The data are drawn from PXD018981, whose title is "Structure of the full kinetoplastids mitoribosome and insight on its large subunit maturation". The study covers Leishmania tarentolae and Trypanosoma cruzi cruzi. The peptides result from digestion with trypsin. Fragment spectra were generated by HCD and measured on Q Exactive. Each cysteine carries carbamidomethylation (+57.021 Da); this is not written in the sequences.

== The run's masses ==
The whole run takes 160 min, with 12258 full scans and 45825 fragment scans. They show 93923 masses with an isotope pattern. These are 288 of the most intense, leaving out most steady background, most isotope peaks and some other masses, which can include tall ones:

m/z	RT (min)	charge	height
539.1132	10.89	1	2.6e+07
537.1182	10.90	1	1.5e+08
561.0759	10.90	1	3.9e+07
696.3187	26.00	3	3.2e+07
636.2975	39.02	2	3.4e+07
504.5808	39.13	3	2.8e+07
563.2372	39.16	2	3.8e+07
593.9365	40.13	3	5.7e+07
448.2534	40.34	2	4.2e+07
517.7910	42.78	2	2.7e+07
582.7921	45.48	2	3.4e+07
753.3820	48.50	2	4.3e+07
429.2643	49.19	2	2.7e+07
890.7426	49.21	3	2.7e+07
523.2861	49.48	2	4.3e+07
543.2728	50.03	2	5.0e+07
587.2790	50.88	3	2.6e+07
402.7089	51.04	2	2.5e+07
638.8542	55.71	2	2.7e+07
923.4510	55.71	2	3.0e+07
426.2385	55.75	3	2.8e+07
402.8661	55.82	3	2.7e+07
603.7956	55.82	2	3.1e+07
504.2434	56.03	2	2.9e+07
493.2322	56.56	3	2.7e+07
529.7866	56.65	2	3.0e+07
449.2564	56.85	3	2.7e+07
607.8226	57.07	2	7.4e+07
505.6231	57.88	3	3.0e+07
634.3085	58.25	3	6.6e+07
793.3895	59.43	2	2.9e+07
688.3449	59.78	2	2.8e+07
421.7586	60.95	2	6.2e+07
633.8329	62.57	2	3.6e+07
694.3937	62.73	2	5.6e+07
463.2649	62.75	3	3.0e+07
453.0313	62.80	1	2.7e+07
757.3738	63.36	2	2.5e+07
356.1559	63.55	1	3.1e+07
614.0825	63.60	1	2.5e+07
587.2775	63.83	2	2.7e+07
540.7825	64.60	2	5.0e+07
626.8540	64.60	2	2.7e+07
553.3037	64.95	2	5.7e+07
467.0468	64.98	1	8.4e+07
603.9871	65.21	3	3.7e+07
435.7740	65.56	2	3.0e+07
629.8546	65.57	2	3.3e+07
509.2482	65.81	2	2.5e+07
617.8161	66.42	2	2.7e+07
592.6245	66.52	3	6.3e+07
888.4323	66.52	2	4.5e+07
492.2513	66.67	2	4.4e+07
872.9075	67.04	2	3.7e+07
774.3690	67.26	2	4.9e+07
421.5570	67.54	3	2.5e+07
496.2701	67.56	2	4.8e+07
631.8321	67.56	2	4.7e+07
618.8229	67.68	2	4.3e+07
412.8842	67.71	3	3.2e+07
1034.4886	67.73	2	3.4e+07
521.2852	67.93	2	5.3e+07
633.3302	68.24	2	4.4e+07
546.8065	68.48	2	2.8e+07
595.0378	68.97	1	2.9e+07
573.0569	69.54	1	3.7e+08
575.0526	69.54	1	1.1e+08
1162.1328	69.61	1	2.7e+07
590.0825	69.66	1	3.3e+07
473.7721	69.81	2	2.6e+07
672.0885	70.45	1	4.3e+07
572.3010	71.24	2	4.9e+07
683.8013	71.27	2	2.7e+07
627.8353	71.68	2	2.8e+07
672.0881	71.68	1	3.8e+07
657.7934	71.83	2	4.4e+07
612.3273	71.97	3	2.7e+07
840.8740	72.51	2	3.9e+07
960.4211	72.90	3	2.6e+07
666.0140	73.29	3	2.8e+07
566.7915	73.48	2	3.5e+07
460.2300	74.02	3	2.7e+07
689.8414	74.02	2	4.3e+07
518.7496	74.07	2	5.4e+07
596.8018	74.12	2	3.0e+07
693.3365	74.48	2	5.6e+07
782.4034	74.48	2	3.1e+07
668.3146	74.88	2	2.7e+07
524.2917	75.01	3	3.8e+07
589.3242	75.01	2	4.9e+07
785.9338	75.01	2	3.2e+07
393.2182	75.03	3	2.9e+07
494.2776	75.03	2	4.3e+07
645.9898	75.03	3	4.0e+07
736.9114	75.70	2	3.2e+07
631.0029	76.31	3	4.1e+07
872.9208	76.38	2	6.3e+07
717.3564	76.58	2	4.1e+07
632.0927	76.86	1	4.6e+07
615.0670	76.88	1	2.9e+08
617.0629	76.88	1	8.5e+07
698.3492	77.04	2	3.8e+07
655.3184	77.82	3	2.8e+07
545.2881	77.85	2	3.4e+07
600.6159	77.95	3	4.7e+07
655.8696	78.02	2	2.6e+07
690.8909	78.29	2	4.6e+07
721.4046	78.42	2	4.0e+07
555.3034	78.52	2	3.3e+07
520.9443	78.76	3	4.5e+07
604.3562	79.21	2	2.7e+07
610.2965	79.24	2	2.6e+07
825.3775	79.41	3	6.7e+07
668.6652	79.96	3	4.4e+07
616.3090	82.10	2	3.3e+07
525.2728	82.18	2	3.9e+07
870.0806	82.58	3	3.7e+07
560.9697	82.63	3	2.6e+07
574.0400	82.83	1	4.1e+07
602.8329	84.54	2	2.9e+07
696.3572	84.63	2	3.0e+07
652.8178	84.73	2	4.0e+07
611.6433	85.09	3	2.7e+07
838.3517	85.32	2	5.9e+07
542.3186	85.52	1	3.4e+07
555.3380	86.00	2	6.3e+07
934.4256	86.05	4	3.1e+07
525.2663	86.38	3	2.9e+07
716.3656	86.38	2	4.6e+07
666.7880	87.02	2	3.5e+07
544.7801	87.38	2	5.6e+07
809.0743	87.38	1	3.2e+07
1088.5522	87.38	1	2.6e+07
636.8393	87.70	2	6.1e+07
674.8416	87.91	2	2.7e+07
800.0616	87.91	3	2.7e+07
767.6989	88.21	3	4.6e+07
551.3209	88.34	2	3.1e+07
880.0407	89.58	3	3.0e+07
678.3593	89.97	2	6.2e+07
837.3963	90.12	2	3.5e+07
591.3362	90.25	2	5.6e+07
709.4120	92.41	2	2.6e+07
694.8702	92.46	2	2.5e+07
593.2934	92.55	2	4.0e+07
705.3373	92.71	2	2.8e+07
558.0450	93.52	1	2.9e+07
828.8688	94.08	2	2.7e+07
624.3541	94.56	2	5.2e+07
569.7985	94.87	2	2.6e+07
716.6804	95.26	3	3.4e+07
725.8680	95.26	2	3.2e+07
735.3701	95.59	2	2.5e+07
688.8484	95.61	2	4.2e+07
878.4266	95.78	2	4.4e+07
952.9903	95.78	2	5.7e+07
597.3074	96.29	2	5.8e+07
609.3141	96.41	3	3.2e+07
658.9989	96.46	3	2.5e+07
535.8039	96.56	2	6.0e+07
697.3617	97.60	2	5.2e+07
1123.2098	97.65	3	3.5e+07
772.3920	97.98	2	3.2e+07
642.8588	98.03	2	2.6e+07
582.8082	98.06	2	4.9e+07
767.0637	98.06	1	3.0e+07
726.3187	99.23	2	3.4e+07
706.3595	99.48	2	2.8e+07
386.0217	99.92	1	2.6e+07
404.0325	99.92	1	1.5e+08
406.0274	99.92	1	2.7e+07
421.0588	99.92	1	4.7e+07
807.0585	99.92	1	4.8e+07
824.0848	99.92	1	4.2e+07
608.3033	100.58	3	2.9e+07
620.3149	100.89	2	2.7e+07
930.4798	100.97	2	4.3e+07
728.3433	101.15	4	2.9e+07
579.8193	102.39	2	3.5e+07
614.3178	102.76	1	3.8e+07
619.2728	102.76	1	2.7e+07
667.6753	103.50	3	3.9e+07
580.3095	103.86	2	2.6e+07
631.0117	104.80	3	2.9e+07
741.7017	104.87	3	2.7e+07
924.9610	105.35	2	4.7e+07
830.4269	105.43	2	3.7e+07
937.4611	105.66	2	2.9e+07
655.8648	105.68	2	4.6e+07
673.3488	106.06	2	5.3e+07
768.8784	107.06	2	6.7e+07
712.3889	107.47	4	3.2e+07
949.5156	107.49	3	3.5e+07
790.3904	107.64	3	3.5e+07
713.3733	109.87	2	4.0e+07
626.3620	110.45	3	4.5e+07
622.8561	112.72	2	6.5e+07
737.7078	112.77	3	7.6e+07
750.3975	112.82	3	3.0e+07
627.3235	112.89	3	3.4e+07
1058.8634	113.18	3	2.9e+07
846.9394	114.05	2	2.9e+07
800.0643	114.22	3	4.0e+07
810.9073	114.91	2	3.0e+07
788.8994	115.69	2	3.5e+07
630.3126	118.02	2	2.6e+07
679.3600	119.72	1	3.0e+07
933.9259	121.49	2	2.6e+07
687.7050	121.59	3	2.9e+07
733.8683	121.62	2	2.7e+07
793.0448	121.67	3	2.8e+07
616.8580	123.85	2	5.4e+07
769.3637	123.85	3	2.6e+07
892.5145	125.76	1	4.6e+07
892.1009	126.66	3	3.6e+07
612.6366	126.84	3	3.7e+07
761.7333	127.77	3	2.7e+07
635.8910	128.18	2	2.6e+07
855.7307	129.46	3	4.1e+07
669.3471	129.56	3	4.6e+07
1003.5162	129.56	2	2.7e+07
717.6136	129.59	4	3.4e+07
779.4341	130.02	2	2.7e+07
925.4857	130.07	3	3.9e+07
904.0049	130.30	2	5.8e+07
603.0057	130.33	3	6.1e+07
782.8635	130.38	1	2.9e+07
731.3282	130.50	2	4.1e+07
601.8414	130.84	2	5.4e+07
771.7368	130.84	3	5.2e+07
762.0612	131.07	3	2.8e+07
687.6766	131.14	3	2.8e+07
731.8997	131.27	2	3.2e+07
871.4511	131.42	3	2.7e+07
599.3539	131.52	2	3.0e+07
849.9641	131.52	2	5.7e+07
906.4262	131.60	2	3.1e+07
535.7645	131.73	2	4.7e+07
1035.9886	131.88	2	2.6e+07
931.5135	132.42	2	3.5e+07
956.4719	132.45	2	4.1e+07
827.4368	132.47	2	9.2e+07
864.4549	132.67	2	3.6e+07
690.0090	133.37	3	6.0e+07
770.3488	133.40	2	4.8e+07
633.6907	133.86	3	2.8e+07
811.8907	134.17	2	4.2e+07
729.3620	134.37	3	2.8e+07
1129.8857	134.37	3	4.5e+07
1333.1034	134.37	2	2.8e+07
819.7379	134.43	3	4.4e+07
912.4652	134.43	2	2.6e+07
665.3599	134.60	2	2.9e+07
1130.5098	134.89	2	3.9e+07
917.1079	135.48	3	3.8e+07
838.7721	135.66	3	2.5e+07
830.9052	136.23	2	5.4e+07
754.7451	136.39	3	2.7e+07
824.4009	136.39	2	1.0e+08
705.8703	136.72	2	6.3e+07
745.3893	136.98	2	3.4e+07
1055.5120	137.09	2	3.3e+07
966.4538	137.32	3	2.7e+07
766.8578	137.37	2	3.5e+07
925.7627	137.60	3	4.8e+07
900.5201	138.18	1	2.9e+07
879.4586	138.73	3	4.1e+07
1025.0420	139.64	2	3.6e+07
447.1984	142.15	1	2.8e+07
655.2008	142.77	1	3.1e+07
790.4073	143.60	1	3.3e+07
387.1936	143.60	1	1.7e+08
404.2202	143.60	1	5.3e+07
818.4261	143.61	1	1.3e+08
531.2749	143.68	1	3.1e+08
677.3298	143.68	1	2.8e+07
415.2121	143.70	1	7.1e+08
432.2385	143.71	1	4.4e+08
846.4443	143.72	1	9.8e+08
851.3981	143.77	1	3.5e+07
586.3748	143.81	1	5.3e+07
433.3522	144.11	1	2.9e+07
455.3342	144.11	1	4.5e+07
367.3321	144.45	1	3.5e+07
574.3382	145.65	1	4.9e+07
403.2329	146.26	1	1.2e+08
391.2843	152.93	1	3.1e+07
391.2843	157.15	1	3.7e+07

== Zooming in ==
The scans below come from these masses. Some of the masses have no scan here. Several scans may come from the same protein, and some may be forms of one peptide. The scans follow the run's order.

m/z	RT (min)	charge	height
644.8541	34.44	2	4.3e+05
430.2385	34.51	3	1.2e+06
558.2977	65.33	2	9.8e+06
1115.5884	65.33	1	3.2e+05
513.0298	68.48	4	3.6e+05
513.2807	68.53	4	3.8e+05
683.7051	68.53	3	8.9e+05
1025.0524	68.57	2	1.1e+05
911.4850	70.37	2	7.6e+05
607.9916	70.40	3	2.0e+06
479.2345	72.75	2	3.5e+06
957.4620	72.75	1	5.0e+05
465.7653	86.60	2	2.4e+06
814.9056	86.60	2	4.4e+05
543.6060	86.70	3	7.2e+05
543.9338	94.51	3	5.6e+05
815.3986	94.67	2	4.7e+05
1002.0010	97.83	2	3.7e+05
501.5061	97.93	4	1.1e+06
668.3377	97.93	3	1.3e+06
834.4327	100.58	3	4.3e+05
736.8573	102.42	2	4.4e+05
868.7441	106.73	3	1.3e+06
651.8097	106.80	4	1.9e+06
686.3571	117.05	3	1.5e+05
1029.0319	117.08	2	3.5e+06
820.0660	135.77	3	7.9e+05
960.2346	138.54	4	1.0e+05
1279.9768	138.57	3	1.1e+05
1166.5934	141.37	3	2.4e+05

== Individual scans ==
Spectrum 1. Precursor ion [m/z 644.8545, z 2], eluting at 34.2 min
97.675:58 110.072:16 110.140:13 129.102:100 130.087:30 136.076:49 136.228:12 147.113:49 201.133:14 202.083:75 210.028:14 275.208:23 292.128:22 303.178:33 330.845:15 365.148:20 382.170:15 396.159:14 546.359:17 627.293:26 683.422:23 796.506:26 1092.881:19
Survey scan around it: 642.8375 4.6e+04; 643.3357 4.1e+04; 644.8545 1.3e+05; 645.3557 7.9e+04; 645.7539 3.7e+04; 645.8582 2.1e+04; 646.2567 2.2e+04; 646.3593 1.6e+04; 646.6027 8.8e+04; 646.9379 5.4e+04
Match: SNYQLHSALKK
Estimated confidence: almost certain, 99%
Alternative assignments: none found
Ion assignments: H immonium at 110.072 | y1-18 at 129.102 | y1-17 at 130.087 | Y immonium at 136.076 | y1 at 147.113 | b2 at 202.083 | y2 at 275.208 | int(YQ) at 292.128 | b3 at 365.148 | y5 at 546.359 | y6 at 683.422 | y7 at 796.506

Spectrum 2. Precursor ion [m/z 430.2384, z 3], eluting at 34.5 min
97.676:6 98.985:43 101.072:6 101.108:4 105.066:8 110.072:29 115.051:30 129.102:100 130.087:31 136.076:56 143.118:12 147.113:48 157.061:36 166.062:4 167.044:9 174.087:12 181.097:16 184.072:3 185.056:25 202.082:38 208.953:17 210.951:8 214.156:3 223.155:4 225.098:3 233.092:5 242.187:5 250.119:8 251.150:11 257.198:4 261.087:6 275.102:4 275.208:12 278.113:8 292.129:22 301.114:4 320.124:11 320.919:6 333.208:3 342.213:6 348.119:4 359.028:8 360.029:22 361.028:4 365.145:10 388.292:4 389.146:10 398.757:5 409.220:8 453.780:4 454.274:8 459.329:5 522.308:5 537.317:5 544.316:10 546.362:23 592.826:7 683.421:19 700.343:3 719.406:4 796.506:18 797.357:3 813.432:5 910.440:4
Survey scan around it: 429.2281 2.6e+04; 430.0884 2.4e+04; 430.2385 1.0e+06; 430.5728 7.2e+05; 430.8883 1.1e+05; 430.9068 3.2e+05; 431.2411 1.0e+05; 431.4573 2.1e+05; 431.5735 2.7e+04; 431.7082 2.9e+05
The same neutral mass as scan 1, in a different charge state and at about the same time. The peaks in common include scan 1's b2, b3, y1, y2, y5, y6 and y7.
Match: SNYQLHSALKK
Estimated confidence: almost certain, 99%
Alternative assignments: none found
Ion assignments: Q immonium at 101.072 | K immonium at 101.108 | H immonium at 110.072 | y1-18 at 129.102 | y1-17 at 130.087 | Y immonium at 136.076 | y1 at 147.113 | a2 at 174.087 | b2-18 at 184.072 | b2-17 at 185.056 | b2 at 202.082 | int(LH-28) at 223.155 | int(HS) at 225.098 | int(LK) at 242.187 | int(NY-28) at 250.119 | int(LH) at 251.150 | y2-18 at 257.198 | y2 at 275.208 | int(NY) at 278.113 | int(YQ) at 292.129 | y6-18^2 at 333.208 | y6^2 at 342.213 | b3-17 at 348.119 | b3 at 365.145 | y3 at 388.292 | y7^2 at 398.757 | int(LHSA) at 409.220 | y8-18^2 at 453.780 | y8-17^2 at 454.274 | y4 at 459.329 | y9^2 at 544.316 | y5 at 546.362 | y10-17^2 at 592.826 | y6 at 683.421 | y7 at 796.506

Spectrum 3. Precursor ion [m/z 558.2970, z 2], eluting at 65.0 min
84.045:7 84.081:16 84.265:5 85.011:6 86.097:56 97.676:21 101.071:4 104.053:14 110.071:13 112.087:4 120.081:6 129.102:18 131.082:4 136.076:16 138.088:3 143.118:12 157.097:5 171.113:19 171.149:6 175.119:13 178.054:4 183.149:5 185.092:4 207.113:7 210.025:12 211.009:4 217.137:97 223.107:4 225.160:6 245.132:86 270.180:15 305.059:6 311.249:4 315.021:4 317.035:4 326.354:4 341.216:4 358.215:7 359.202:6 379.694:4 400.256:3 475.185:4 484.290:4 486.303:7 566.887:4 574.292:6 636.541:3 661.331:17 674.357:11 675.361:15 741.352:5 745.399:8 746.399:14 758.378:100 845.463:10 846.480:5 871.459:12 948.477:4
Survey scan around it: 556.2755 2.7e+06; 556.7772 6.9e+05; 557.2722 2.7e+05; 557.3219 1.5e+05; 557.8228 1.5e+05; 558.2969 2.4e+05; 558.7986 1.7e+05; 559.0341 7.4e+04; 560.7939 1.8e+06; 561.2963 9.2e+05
Match: MLLPSSQSPR
Estimated confidence: almost certain, 99%
Alternative assignments: none found
Ion assignments: Q-17 immonium at 84.045 | L/I immonium at 86.097 | Q immonium at 101.071 | M immonium at 104.053 | R-17 immonium at 112.087 | int(PS-28) at 157.097 | y1 at 175.119 | int(PS) at 185.092 | a2 at 217.137 | b2 at 245.132 | b3 at 358.215 | y3 at 359.202 | y7^2 at 379.694 | y5 at 574.292 | y6 at 661.331 | y7-17 at 741.352 | y7 at 758.378 | y8 at 871.459

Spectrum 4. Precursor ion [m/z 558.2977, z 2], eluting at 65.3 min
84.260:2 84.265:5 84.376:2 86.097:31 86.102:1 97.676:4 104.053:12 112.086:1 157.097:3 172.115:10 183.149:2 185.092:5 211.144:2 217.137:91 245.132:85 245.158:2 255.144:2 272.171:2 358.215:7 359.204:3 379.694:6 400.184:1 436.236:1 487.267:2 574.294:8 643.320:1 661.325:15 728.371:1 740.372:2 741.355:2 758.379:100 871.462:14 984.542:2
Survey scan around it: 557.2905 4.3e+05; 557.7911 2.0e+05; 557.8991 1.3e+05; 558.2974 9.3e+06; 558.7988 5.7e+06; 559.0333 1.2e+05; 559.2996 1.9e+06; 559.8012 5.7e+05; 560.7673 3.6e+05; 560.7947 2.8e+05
The same precursor as scan 3 and at about the same time. Recurring here: that scan's b2, b3, y3, y5, y6, y7, y7^2 and y8.
Match: MLLPSSQSPR
Estimated confidence: almost certain, 99%
Alternative assignments: none found
Ion assignments: L/I immonium at 86.097 | M immonium at 104.053 | R-17 immonium at 112.086 | int(PS-28) at 157.097 | int(LP-28) at 183.149 | int(PS) at 185.092 | int(LP) at 211.144 | a2 at 217.137 | b2 at 245.132 | y2-17 at 255.144 | y2 at 272.171 | b3 at 358.215 | y3 at 359.204 | y7^2 at 379.694 | int(PSSQ) at 400.184 | y8^2 at 436.236 | y4 at 487.267 | y5 at 574.294 | y6-18 at 643.320 | y6 at 661.325 | b7-17 at 740.372 | y7-17 at 741.355 | y7 at 758.379 | y8 at 871.462 | y9 at 984.542

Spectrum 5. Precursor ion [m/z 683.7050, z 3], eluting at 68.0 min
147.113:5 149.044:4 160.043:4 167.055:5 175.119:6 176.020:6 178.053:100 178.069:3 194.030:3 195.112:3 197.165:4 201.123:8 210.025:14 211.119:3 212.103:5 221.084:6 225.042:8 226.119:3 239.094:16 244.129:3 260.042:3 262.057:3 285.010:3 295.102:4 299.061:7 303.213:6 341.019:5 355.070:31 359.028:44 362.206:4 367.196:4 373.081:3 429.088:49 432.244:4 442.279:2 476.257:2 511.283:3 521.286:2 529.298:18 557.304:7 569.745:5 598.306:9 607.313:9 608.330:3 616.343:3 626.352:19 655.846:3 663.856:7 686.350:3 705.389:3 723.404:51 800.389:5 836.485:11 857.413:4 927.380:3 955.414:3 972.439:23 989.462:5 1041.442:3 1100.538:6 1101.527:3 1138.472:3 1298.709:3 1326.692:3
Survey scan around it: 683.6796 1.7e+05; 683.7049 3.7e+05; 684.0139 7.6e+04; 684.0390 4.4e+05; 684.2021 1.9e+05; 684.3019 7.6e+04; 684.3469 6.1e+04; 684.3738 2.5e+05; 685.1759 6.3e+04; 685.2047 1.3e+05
Match: ARLTDENGDKILPPPPSTK
Estimated confidence: almost certain, 99%
Alternative assignments: none found
Ion assignments: y1 at 147.113 | b2-17 at 211.119 | y7^2 at 362.206 | y4 at 432.244 | b4 at 442.279 | y5-18 at 511.283 | y5 at 529.298 | b5 at 557.304 | b11-18^2 at 598.306 | b11^2 at 607.313 | y6 at 626.352 | b12^2 at 663.856 | b6 at 686.350 | y7-18 at 705.389 | y7 at 723.404 | b7 at 800.389 | y8 at 836.485 | b8 at 857.413 | b9-17 at 955.414 | b9 at 972.439 | b10 at 1100.538 | a12 at 1298.709 | b12 at 1326.692

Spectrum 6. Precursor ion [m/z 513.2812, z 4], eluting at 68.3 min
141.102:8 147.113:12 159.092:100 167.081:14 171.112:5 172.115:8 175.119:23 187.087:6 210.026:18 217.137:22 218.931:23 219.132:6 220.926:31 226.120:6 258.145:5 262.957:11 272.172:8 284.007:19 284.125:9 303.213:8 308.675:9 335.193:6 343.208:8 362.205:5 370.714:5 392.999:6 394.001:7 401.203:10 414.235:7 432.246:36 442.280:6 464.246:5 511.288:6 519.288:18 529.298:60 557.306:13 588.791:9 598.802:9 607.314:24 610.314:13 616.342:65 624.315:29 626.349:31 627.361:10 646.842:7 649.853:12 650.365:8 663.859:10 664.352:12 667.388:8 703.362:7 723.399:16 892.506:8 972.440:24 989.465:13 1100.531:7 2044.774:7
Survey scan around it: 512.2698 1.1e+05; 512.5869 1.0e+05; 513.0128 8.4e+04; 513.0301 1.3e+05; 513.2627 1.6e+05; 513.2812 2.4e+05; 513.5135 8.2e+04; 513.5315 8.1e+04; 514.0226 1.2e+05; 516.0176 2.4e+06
Match: ARLTDENGDKILPPPPSTK as its M+1 isotope
Estimated confidence: almost certain, 99%
Alternative assignments: none found
Ion assignments: y1 at 147.113 | y3-18^2 at 159.092 | y3 at 335.193 | y7^2 at 362.205 | y4-18 at 414.235 | y4 at 432.246 | b4 at 442.280 | y5-18 at 511.288 | y5 at 529.298 | b5 at 557.306 | b11-17^2 at 598.802 | b11^2 at 607.314 | y6 at 626.349 | b12^2 at 663.859 | y7 at 723.399 | b9 at 972.440 | b10 at 1100.531

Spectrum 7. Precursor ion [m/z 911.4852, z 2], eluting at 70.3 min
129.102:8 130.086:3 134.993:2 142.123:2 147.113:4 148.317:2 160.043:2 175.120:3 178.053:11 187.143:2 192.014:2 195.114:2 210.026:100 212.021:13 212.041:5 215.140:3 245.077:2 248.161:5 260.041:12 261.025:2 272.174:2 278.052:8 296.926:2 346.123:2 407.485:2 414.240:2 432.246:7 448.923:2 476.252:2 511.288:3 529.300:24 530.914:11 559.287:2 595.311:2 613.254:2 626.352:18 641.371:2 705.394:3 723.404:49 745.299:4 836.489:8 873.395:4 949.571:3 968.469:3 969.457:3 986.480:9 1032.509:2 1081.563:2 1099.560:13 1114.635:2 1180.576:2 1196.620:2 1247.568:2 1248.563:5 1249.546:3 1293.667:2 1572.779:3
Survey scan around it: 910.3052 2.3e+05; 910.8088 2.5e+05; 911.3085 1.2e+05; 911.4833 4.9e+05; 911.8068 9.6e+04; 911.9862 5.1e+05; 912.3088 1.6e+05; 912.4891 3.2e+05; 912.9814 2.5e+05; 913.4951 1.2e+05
Relative to scan 5, this peptide measures about 227.14 Da lighter. Recurring here: that scan's y1, y4, y5, y6, y7 and y8. Moved by the same mass: scan 5's b4 to 215.140 (b2 here), b9 to 745.299 (b7 here), b10 to 873.395 (b8 here), b12 to 1099.560 (b10 here).
Match: LTDENGDKILPPPPSTK
Estimated confidence: almost certain, 99%
Alternative assignments: none found
Ion assignments: y1-18 at 129.102 | y1-17 at 130.086 | y1 at 147.113 | a2 at 187.143 | int(PP) at 195.114 | b2 at 215.140 | int(DE) at 245.077 | y2 at 248.161 | int(TDE) at 346.123 | y4-18 at 414.240 | y4 at 432.246 | int(PPPPS) at 476.252 | y5-18 at 511.288 | y5 at 529.300 | y6 at 626.352 | y7-18 at 705.394 | y7 at 723.404 | b7 at 745.299 | y8 at 836.489 | b8 at 873.395 | y9 at 949.571 | b9-18 at 968.469 | b9-17 at 969.457 | b9 at 986.480 | b10-18 at 1081.563 | b10 at 1099.560 | b11 at 1196.620 | b12 at 1293.667

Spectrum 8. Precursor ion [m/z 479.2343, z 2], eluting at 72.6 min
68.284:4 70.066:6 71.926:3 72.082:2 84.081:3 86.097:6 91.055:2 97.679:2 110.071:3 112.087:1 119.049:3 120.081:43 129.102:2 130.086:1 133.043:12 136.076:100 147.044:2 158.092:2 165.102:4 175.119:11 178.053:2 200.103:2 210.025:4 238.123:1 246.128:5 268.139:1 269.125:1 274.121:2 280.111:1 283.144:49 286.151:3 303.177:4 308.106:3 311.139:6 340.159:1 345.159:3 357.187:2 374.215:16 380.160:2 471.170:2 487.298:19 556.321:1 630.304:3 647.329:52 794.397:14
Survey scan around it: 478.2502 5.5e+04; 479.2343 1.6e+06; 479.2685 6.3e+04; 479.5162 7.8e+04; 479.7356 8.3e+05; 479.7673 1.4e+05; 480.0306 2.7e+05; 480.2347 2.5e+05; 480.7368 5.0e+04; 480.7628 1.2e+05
Match: YFCLAQR
Estimated confidence: almost certain, 99%
Alternative assignments: none found
Ion assignments: L/I immonium at 86.097 | R-17 immonium at 112.087 | F immonium at 120.081 | C(cam) immonium at 133.043 | Y immonium at 136.076 | y1-17 at 158.092 | y1 at 175.119 | int(AQ) at 200.103 | int(CL-28) at 246.128 | int(CL) at 274.121 | int(FC-28) at 280.111 | a2 at 283.144 | y2-17 at 286.151 | y2 at 303.177 | int(FC) at 308.106 | b2 at 311.139 | int(CLA) at 345.159 | y3-17 at 357.187 | y3 at 374.215 | b3 at 471.170 | y4 at 487.298 | y5-17 at 630.304 | y5 at 647.329 | y6 at 794.397

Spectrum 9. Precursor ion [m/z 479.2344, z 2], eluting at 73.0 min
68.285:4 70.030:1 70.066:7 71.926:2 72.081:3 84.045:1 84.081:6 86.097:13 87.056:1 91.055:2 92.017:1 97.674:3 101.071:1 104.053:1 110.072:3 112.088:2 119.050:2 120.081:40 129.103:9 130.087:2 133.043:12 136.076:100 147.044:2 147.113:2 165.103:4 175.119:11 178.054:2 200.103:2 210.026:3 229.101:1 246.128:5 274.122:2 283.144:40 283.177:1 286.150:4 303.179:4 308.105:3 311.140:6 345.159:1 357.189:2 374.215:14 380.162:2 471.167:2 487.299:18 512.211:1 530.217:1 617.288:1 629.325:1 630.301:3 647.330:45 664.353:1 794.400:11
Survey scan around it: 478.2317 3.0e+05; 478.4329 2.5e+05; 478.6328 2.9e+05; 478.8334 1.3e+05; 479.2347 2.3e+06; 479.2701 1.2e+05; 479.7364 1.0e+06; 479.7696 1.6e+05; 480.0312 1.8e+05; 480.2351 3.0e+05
Same precursor as scan 8 and at about the same time. Shared peaks include that scan's b2, b3, y1, y2, y3, y4, y5 and y6.
Match: YFCLAQR
Estimated confidence: almost certain, 99%
Alternative assignments: none found
Ion assignments: Q-17 immonium at 84.045 | L/I immonium at 86.097 | Q immonium at 101.071 | R-17 immonium at 112.088 | F immonium at 120.081 | C(cam) immonium at 133.043 | Y immonium at 136.076 | y1 at 175.119 | int(AQ) at 200.103 | int(CL-28) at 246.128 | int(CL) at 274.122 | a2 at 283.144 | y2-17 at 286.150 | y2 at 303.179 | int(FC) at 308.105 | b2 at 311.140 | int(CLA) at 345.159 | y3-17 at 357.189 | y3 at 374.215 | b3 at 471.167 | y4 at 487.299 | y5-17 at 630.301 | y5 at 647.330 | y6 at 794.400

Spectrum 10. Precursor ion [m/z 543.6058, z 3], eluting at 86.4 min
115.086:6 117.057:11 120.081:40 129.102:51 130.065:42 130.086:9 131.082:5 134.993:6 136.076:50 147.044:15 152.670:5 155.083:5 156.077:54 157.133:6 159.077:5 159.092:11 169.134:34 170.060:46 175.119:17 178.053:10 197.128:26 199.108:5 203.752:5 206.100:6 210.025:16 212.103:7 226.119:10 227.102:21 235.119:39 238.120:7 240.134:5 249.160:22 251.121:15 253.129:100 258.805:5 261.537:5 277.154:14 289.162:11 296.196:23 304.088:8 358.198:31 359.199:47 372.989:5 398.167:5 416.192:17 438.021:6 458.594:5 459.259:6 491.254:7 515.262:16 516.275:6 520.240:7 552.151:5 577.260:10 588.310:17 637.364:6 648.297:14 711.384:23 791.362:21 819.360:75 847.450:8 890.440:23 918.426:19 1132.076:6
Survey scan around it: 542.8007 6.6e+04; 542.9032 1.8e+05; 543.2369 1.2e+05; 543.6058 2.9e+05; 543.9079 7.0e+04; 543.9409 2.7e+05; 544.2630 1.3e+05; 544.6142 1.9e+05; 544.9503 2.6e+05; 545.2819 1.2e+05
Match: RTMMGANGVPVVYPH
Estimated confidence: almost certain, 99%
Alternative assignments: none found
Ion assignments: Y immonium at 136.076 | y1 at 156.077 | y2-18 at 235.119 | y2 at 253.129 | int(VPV) at 296.196 | y3 at 416.192 | int(PVVY) at 459.259 | y9^2 at 491.254 | y4 at 515.262 | b4 at 520.240 | b5 at 577.260 | b6 at 648.297 | y6 at 711.384 | a8 at 791.362 | b8 at 819.360 | a9 at 890.440 | b9 at 918.426

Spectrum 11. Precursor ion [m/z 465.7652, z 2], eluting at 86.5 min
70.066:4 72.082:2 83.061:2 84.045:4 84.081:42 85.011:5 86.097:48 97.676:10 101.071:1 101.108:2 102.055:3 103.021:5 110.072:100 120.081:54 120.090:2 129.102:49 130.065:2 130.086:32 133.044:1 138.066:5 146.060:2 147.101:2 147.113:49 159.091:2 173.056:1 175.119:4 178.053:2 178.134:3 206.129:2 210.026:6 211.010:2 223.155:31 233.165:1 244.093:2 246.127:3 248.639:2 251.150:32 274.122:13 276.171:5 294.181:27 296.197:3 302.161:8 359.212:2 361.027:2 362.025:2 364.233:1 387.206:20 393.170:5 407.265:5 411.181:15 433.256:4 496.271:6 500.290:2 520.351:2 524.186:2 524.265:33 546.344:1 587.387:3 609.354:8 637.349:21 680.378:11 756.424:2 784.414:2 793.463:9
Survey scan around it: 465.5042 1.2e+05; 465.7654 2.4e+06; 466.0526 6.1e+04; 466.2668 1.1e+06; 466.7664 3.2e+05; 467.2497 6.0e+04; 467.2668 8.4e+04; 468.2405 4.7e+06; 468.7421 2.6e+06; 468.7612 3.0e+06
Match: HLCLLFK
Estimated confidence: almost certain, 99%
Alternative assignments: none found
Ion assignments: K-17 immonium at 84.081 | L/I immonium at 86.097 | K immonium at 101.108 | H immonium at 110.072 | F immonium at 120.081 | y1-18 at 129.102 | y1-17 at 130.086 | C(cam) immonium at 133.044 | y1 at 147.113 | a2 at 223.155 | int(LC-28) at 246.127 | b2 at 251.150 | int(LC) at 274.122 | y2-18 at 276.171 | y2 at 294.181 | int(LCL) at 387.206 | b3-18 at 393.170 | y3 at 407.265 | b3 at 411.181 | a4 at 496.271 | int(LCLL) at 500.290 | y4 at 520.351 | b4 at 524.265 | a5 at 609.354 | b5 at 637.349 | y5 at 680.378 | a6 at 756.424 | b6 at 784.414 | y6 at 793.463

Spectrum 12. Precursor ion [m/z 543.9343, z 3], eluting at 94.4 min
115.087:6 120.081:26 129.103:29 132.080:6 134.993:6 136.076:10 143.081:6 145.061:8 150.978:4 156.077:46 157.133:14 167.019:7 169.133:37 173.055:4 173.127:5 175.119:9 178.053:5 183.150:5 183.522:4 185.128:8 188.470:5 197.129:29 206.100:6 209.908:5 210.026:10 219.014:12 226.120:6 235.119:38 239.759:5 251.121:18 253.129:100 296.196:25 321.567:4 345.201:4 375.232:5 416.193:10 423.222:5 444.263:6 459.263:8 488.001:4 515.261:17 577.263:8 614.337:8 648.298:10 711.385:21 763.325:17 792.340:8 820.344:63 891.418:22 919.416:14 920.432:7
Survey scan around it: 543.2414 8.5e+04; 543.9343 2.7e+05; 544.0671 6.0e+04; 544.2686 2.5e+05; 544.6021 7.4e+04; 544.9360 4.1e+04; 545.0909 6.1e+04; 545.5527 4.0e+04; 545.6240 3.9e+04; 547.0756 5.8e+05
Against scan 10, this peptide measures about 0.99 Da heavier. The peaks in common include that scan's b5, b6, y1, y2, y3, y4 and y6. Moved by the same mass: scan 10's b8 to 820.344, b9 to 919.416.
Match: RTMMGAN(deam)GVPVVYPH
Estimated confidence: almost certain, 99%
Alternative assignments: none found
Ion assignments: Y immonium at 136.076 | int(N(deam)G-28) at 145.061 | y1 at 156.077 | int(VP-28) at 169.133 | int(N(deam)G) at 173.055 | int(VP) at 197.129 | y2-18 at 235.119 | y2 at 253.129 | int(VPV) at 296.196 | y3 at 416.193 | int(PVVY) at 459.263 | y4 at 515.261 | b5 at 577.263 | y5 at 614.337 | b6 at 648.298 | y6 at 711.385 | b7 at 763.325 | b8 at 820.344 | a9 at 891.418 | b9 at 919.416

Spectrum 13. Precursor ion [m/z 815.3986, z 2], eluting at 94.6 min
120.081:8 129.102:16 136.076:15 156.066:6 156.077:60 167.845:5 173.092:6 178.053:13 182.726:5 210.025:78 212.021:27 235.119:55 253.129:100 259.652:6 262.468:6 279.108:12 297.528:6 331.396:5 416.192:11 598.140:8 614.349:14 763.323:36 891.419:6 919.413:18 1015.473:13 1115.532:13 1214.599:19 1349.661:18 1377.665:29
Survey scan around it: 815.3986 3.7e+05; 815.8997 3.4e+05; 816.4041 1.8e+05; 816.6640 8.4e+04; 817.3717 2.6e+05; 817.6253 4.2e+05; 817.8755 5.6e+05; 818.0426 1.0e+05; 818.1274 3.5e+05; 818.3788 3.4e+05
The same neutral mass as scan 12, in a different charge state and at about the same time. Shared peaks include scan 12's b7, b9, y1, y2 and y3.
Match: RTMMGAN(deam)GVPVVYPH
Estimated confidence: highly likely, 85%
Alternative assignments: other (less likely, 15%)
Ion assignments: Y immonium at 136.076 | y1 at 156.077 | y2-18 at 235.119 | y2 at 253.129 | y3 at 416.192 | b7 at 763.323 | a9 at 891.419 | b9 at 919.413 | b11 at 1115.532 | b12 at 1214.599 | a13 at 1349.661 | b13 at 1377.665

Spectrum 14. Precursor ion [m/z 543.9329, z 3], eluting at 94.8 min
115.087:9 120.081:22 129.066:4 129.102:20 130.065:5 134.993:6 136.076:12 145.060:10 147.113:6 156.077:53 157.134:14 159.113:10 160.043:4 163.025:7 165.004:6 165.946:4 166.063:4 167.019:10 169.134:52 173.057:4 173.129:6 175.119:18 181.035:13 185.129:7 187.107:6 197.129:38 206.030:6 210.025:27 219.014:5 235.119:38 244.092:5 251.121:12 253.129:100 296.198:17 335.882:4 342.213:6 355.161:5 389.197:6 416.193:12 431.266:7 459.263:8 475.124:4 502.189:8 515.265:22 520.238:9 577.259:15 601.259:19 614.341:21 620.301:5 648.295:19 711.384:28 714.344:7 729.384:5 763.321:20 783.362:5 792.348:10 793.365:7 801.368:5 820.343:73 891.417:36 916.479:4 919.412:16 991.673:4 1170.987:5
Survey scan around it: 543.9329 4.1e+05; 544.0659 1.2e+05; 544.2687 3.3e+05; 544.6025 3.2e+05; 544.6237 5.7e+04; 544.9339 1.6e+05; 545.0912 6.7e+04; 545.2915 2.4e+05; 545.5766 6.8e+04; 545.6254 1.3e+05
Same precursor as scan 12 and at about the same time. Recurring here: scan 12's b7, b8, b9, y1, y2, y3, y4 and y6.
Match: RTMMGAN(deam)GVPVVYPH
Estimated confidence: almost certain, 99%
Alternative assignments: none found
Ion assignments: int(GA) at 129.066 | Y immonium at 136.076 | int(N(deam)G-28) at 145.060 | y1 at 156.077 | int(VP-28) at 169.134 | int(N(deam)G) at 173.057 | int(VP) at 197.129 | y2-18 at 235.119 | int(GAN(deam)) at 244.092 | y2 at 253.129 | int(VPV) at 296.198 | b3 at 389.197 | y3 at 416.193 | int(PVVY) at 459.263 | y4 at 515.265 | b4 at 520.238 | b5 at 577.259 | a6 at 620.301 | b6 at 648.295 | y6 at 711.384 | b7 at 763.321 | a8 at 792.348 | b8 at 820.343 | a9 at 891.417 | b9 at 919.412

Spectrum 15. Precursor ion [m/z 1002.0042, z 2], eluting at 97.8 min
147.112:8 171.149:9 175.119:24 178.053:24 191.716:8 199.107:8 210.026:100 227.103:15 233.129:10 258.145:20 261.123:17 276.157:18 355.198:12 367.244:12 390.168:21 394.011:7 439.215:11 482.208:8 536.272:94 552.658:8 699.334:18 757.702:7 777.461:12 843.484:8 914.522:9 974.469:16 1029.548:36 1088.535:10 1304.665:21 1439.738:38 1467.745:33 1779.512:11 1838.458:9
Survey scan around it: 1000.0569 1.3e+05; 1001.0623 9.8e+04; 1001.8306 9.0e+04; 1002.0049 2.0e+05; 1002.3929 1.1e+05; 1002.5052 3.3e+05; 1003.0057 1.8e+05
Match: LPRPEALHDFQYPYEK
Estimated confidence: almost certain, 99%
Alternative assignments: none found
Ion assignments: y1 at 147.112 | int(PE-28) at 199.107 | int(PE) at 227.103 | int(YP-28) at 233.129 | y2-18 at 258.145 | int(YP) at 261.123 | y2 at 276.157 | b3 at 367.244 | int(PYE) at 390.168 | y3 at 439.215 | y4 at 536.272 | y5 at 699.334 | b7 at 777.461 | b8 at 914.522 | y7 at 974.469 | b9 at 1029.548 | b11 at 1304.665 | a12 at 1439.738 | b12 at 1467.745

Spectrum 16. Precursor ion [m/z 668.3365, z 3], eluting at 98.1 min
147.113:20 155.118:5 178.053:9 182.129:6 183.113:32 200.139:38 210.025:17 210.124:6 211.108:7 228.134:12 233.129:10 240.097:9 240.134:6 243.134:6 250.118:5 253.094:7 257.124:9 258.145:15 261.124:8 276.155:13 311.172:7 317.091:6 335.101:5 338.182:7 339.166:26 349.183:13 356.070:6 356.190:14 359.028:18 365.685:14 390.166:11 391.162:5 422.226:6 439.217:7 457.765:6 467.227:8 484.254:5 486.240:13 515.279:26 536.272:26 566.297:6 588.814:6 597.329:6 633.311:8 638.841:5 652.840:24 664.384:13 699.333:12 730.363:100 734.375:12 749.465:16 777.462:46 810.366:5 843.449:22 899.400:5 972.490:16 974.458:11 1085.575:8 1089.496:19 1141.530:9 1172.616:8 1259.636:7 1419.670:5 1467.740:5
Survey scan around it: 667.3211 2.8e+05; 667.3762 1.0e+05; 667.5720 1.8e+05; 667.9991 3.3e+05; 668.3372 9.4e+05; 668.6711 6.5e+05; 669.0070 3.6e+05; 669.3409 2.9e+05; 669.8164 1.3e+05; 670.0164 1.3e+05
Same neutral mass as scan 15, at another charge and at about the same time. Shared peaks include that scan's b7, b12, y1, y2, y3, y4, y5 and y7.
Match: LPRPEALHDFQYPYEK
Estimated confidence: almost certain, 99%
Alternative assignments: none found
Ion assignments: y1 at 147.113 | y3-18^2 at 211.108 | y2-18 at 258.145 | y2 at 276.155 | int(PYE) at 390.166 | int(DFQ) at 391.162 | y3 at 439.217 | b8^2 at 457.765 | b9^2 at 515.279 | y4 at 536.272 | b10^2 at 588.814 | b11^2 at 652.840 | b6 at 664.384 | y5 at 699.333 | b12^2 at 734.375 | a7 at 749.465 | b7 at 777.462 | y6-17 at 810.366 | y7 at 974.458 | y8 at 1089.496 | b12 at 1467.740
Another precursor seems to contribute: QVQQVCSSLELPFHSSR, charge 3, m/z 668.00; its peaks: b2 at 228.134 | y3 at 349.183 | b4 at 484.254 | y4 at 486.240 | y5 at 633.311 | y6 at 730.363 | y7 at 843.449 | y8 at 972.490 | y9 at 1085.575 | y11 at 1259.636 | y12 at 1419.670

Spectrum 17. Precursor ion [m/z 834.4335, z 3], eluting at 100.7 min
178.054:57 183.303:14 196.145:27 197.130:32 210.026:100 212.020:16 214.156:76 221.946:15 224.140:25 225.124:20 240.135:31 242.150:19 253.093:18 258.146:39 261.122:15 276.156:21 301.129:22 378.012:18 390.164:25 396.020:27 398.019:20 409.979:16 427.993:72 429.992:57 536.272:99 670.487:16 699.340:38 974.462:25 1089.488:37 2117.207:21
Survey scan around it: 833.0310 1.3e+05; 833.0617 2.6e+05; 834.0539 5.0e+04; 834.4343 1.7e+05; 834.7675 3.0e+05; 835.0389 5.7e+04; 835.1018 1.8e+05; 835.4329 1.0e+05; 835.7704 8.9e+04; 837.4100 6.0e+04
Compared with scan 15, the neutral mass is about 498.28 Da heavier. Recurring here: scan 15's y2, y4, y5 and y7.
Match: QIEKLPRPEALHDFQYPYEK
Estimated confidence: highly likely, 90%
Alternative assignments: none found
Ion assignments: a2 at 214.156 | b2-18 at 224.140 | b2-17 at 225.124 | b2 at 242.150 | y2-18 at 258.146 | y2 at 276.156 | int(PYE) at 390.164 | y4 at 536.272 | y5 at 699.340 | y7 at 974.462 | y8 at 1089.488

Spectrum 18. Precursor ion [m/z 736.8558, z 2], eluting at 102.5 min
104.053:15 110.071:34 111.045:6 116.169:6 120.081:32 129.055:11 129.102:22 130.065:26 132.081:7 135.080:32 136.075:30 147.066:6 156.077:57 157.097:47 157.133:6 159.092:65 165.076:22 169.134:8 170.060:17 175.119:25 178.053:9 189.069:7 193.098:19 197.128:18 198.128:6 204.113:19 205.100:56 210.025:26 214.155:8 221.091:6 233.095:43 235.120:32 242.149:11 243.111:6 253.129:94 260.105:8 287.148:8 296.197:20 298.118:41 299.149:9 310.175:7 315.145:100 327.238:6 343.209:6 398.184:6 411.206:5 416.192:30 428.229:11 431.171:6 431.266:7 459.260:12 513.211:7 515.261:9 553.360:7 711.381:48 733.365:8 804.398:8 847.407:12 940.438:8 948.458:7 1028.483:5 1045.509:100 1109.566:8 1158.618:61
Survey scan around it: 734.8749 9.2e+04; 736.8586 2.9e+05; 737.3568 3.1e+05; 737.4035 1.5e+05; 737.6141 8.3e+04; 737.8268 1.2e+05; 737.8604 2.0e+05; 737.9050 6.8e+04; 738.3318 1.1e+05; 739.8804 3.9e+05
Relative to scan 10, the neutral mass is about 156.10 Da lighter. The peaks in common include scan 10's y1, y2, y3, y4 and y6.
Match: TMMGANGVPVVYPH
Estimated confidence: almost certain, 99%
Alternative assignments: none found
Ion assignments: M immonium at 104.053 | H immonium at 110.071 | Y immonium at 136.075 | y1 at 156.077 | a2 at 205.100 | b2 at 233.095 | y2-18 at 235.120 | y2 at 253.129 | int(MGA) at 260.105 | int(VPV) at 296.197 | y3-18 at 398.184 | y3 at 416.192 | int(PVVY) at 459.260 | y4 at 515.261 | y6 at 711.381 | b10-18 at 940.438 | y11 at 1109.566
Another precursor seems to contribute: WQIPTSMGTQPAR, charge 2, m/z 736.87; its peaks: y1 at 175.119 | b2 at 315.145 | y3 at 343.209 | b3 at 428.229 | y8 at 847.407 | y9 at 948.458 | y10 at 1045.509

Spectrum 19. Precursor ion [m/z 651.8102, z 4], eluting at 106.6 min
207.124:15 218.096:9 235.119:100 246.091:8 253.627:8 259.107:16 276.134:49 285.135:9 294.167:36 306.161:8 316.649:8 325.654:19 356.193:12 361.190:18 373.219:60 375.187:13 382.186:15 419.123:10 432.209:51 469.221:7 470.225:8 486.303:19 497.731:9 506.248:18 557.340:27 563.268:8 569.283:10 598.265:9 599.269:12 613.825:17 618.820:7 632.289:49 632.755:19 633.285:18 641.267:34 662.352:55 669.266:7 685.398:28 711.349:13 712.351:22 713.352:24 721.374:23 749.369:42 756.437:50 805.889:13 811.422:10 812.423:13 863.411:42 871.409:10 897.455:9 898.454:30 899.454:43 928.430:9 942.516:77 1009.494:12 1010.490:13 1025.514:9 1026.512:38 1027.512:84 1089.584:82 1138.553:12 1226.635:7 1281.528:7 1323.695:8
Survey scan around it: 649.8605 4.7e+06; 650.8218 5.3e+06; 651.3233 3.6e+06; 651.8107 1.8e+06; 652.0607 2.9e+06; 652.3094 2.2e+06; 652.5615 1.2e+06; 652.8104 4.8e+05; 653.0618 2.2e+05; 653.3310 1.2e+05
Match: HRPDGSVNMGDDPHFWAQALPTR
Estimated confidence: almost certain, 99%
Alternative assignments: none found
Ion assignments: int(PH-28) at 207.124 | int(NM-28) at 218.096 | int(PH) at 235.119 | int(NM) at 246.091 | b4^2 at 253.627 | int(HF) at 285.135 | b2 at 294.167 | b6-18^2 at 316.649 | b6^2 at 325.654 | y3-17 at 356.193 | y3 at 373.219 | b7^2 at 375.187 | int(PHF) at 382.186 | int(MGDD) at 419.123 | b8^2 at 432.209 | y4 at 486.303 | b9^2 at 497.731 | b4 at 506.248 | y5 at 557.340 | b5 at 563.268 | y10^2 at 613.825 | b6-18 at 632.289 | b12-17^2 at 632.755 | b12^2 at 641.267 | y11^2 at 662.352 | y6 at 685.398 | y12-17^2 at 711.349 | a7 at 721.374 | b7 at 749.369 | y7 at 756.437 | y14^2 at 805.889 | b8 at 863.411 | y15^2 at 871.409 | y16^2 at 928.430 | y8 at 942.516 | y9 at 1089.584 | y10 at 1226.635 | b12 at 1281.528 | y11 at 1323.695

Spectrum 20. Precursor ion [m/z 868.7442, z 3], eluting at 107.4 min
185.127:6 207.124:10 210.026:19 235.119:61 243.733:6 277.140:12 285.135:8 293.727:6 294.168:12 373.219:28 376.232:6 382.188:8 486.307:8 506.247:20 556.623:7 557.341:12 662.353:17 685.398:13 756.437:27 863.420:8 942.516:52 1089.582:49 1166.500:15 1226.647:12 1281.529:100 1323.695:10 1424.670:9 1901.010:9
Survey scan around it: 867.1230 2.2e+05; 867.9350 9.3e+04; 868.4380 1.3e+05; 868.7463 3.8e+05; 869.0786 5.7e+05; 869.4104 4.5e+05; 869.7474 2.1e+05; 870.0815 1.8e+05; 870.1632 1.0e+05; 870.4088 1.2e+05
Same neutral mass as scan 19, at another charge. Recurring here: that scan's y5, y6, y7, y8, y9, y10, y11 and y11^2.
Match: HRPDGSVNMGDDPHFWAQALPTR
Estimated confidence: almost certain, 99%
Alternative assignments: none found
Ion assignments: int(AL) at 185.127 | int(PH-28) at 207.124 | int(PH) at 235.119 | b2-17 at 277.140 | int(HF) at 285.135 | b2 at 294.168 | y3 at 373.219 | int(PHF) at 382.188 | y4 at 486.307 | b4 at 506.247 | y5 at 557.341 | y11^2 at 662.353 | y6 at 685.398 | y7 at 756.437 | b8 at 863.420 | y8 at 942.516 | y9 at 1089.582 | b11 at 1166.500 | y10 at 1226.647 | b12 at 1281.529 | y11 at 1323.695

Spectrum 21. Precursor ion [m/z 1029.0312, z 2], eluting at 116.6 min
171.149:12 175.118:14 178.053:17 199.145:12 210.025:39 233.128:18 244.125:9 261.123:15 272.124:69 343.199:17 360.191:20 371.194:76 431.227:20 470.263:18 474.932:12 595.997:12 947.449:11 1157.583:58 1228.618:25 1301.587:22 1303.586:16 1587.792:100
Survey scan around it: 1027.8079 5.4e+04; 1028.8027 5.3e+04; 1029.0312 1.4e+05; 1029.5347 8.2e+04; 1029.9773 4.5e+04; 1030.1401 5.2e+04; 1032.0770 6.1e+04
Match: GDVVVPYVAPLPTEDAGTTR
Estimated confidence: highly likely, 90%
Alternative assignments: none found
Ion assignments: int(VV-28) at 171.149 | y1 at 175.118 | int(VV) at 199.145 | int(PY-28) at 233.128 | a3 at 244.125 | int(PY) at 261.123 | b3 at 272.124 | a4 at 343.199 | y3-17 at 360.191 | b4 at 371.194 | int(PYVA) at 431.227 | b5 at 470.263 | y9 at 947.449 | y11 at 1157.583 | y12 at 1228.618 | y15 at 1587.792

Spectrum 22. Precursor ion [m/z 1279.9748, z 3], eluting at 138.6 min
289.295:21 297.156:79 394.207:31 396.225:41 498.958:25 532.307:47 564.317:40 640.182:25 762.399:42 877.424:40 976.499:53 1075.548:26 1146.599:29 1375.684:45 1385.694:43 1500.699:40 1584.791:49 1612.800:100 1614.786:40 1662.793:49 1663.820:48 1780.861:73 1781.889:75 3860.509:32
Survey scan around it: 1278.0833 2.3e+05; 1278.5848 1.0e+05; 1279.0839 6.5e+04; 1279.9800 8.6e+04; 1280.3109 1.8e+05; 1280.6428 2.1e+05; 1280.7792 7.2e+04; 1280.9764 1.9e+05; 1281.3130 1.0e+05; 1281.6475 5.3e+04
Match: ADRGFFLNYMVANLPAPQAVSTVNDAVVDTEGLQSK
Estimated confidence: highly likely, 90%
Alternative assignments: none found
Ion assignments: int(APQ) at 297.156 | int(PAPQ) at 394.207 | int(ANLP) at 396.225 | y5 at 532.307 | int(PAPQAV) at 564.317 | y7 at 762.399 | y8 at 877.424 | y9 at 976.499 | y10 at 1075.548 | y11 at 1146.599 | y13 at 1375.684 | b12 at 1385.694 | a14 at 1584.791 | b14 at 1612.800 | y16 at 1662.793 | b16 at 1780.861

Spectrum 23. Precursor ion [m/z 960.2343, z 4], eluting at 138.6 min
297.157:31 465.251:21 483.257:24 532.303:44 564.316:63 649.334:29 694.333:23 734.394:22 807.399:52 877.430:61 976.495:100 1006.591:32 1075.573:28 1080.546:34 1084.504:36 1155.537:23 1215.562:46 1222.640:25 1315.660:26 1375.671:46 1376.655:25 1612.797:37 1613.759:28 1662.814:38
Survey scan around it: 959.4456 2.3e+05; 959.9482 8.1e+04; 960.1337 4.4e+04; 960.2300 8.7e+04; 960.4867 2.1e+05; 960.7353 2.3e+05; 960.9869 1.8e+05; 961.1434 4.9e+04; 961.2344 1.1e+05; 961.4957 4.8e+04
The same neutral mass as scan 22, at another charge and at about the same time. The peaks in common include scan 22's b14, y5, y8, y9, y13 and y16.
Match: ADRGFFLNYMVANLPAPQAVSTVNDAVVDTEGLQSK
Estimated confidence: highly likely, 90%
Alternative assignments: none found
Ion assignments: int(APQ) at 297.157 | int(GFFL) at 465.251 | int(PQAVS) at 483.257 | y5 at 532.303 | int(PAPQAV) at 564.316 | b6 at 694.333 | b7 at 807.399 | y8 at 877.430 | y9 at 976.495 | y10 at 1075.573 | b9 at 1084.504 | b10 at 1215.562 | y13 at 1375.671 | b14 at 1612.797 | y16 at 1662.814

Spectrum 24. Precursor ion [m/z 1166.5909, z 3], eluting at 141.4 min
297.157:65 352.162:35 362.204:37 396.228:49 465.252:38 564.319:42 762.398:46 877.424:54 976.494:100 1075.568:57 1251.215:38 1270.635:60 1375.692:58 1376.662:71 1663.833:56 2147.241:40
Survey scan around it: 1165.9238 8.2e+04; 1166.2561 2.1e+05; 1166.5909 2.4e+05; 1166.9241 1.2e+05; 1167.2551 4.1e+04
Match: GFFLNYMVANLPAPQAVSTVNDAVVDTEGLQSK as its M+2 isotope
Estimated confidence: highly likely, 85%
Alternative assignments: other (less likely, 15%)
Ion assignments: int(APQ) at 297.157 | b3 at 352.162 | y3 at 362.204 | int(ANLP) at 396.228 | b4 at 465.252 | int(PAPQAV) at 564.319 | y7 at 762.398 | y8 at 877.424 | y9 at 976.494 | y10 at 1075.568 | b11 at 1270.635 | y13 at 1375.692 | b15 at 1663.833

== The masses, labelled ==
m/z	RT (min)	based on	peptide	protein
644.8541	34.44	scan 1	SNYQLHSALKK	Phosphatidylethanolamine-binding protein (A0A640KQW7)
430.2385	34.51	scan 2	SNYQLHSALKK	Phosphatidylethanolamine-binding protein (A0A640KQW7)
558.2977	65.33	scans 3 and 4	MLLPSSQSPR	Phosphatidylethanolamine-binding protein (A0A640KQW7)
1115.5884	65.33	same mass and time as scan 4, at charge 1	MLLPSSQSPR	Phosphatidylethanolamine-binding protein (A0A640KQW7)
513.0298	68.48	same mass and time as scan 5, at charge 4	ARLTDENGDKILPPPPSTK	Phosphatidylethanolamine-binding protein (A0A640KQW7)
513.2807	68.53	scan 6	ARLTDENGDKILPPPPSTK as its M+1 isotope	Phosphatidylethanolamine-binding protein (A0A640KQW7)
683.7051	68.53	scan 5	ARLTDENGDKILPPPPSTK	Phosphatidylethanolamine-binding protein (A0A640KQW7)
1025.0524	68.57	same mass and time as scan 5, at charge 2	ARLTDENGDKILPPPPSTK	Phosphatidylethanolamine-binding protein (A0A640KQW7)
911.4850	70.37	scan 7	LTDENGDKILPPPPSTK	Phosphatidylethanolamine-binding protein (A0A640KQW7)
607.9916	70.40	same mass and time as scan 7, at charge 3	LTDENGDKILPPPPSTK	Phosphatidylethanolamine-binding protein (A0A640KQW7)
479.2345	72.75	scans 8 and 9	YFCLAQR	Phosphatidylethanolamine-binding protein (A0A640KQW7)
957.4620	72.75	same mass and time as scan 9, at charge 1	YFCLAQR	Phosphatidylethanolamine-binding protein (A0A640KQW7)
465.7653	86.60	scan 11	HLCLLFK	Phosphatidylethanolamine-binding protein (A0A640KQW7)
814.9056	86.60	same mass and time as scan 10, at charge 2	RTMMGANGVPVVYPH	Phosphatidylethanolamine-binding protein (A0A640KQW7)
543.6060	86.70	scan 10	RTMMGANGVPVVYPH	Phosphatidylethanolamine-binding protein (A0A640KQW7)
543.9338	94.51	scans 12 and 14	RTMMGAN(deam)GVPVVYPH	Phosphatidylethanolamine-binding protein (A0A640KQW7)
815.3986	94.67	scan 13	RTMMGAN(deam)GVPVVYPH	Phosphatidylethanolamine-binding protein (A0A640KQW7)
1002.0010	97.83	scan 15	LPRPEALHDFQYPYEK	Phosphatidylethanolamine-binding protein (A0A640KQW7)
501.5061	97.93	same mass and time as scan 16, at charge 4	LPRPEALHDFQYPYEK	Phosphatidylethanolamine-binding protein (A0A640KQW7)
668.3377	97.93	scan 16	LPRPEALHDFQYPYEK	Phosphatidylethanolamine-binding protein (A0A640KQW7)
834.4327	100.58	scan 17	QIEKLPRPEALHDFQYPYEK	Phosphatidylethanolamine-binding protein (A0A640KQW7)
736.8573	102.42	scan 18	TMMGANGVPVVYPH	Phosphatidylethanolamine-binding protein (A0A640KQW7)
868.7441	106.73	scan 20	HRPDGSVNMGDDPHFWAQALPTR	Phosphatidylethanolamine-binding protein (A0A640KQW7)
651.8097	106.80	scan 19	HRPDGSVNMGDDPHFWAQALPTR	Phosphatidylethanolamine-binding protein (A0A640KQW7)
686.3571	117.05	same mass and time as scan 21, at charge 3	GDVVVPYVAPLPTEDAGTTR	Phosphatidylethanolamine-binding protein (A0A640KQW7)
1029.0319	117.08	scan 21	GDVVVPYVAPLPTEDAGTTR	Phosphatidylethanolamine-binding protein (A0A640KQW7)
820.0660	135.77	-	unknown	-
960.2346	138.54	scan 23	ADRGFFLNYMVANLPAPQAVSTVNDAVVDTEGLQSK	Phosphatidylethanolamine-binding protein (A0A640KQW7)
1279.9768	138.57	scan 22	ADRGFFLNYMVANLPAPQAVSTVNDAVVDTEGLQSK	Phosphatidylethanolamine-binding protein (A0A640KQW7)
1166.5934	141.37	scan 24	GFFLNYMVANLPAPQAVSTVNDAVVDTEGLQSK as its M+2 isotope	Phosphatidylethanolamine-binding protein (A0A640KQW7)

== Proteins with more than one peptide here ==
- Scans 1, 2, 3, 4, 5, 6, 7, 8, 9, 10, 11, 12, 13, 14, 15, 16, 17, 18, 19, 20, 21, 22, 23 and 24: 14 peptides of Phosphatidylethanolamine-binding protein (LtaPh_3218800, A0A640KQW7). These scans cover residues 105-124, 179-188, 231-249, 333-395, 414-431, 514-536 and 551-565 of its 565 residues.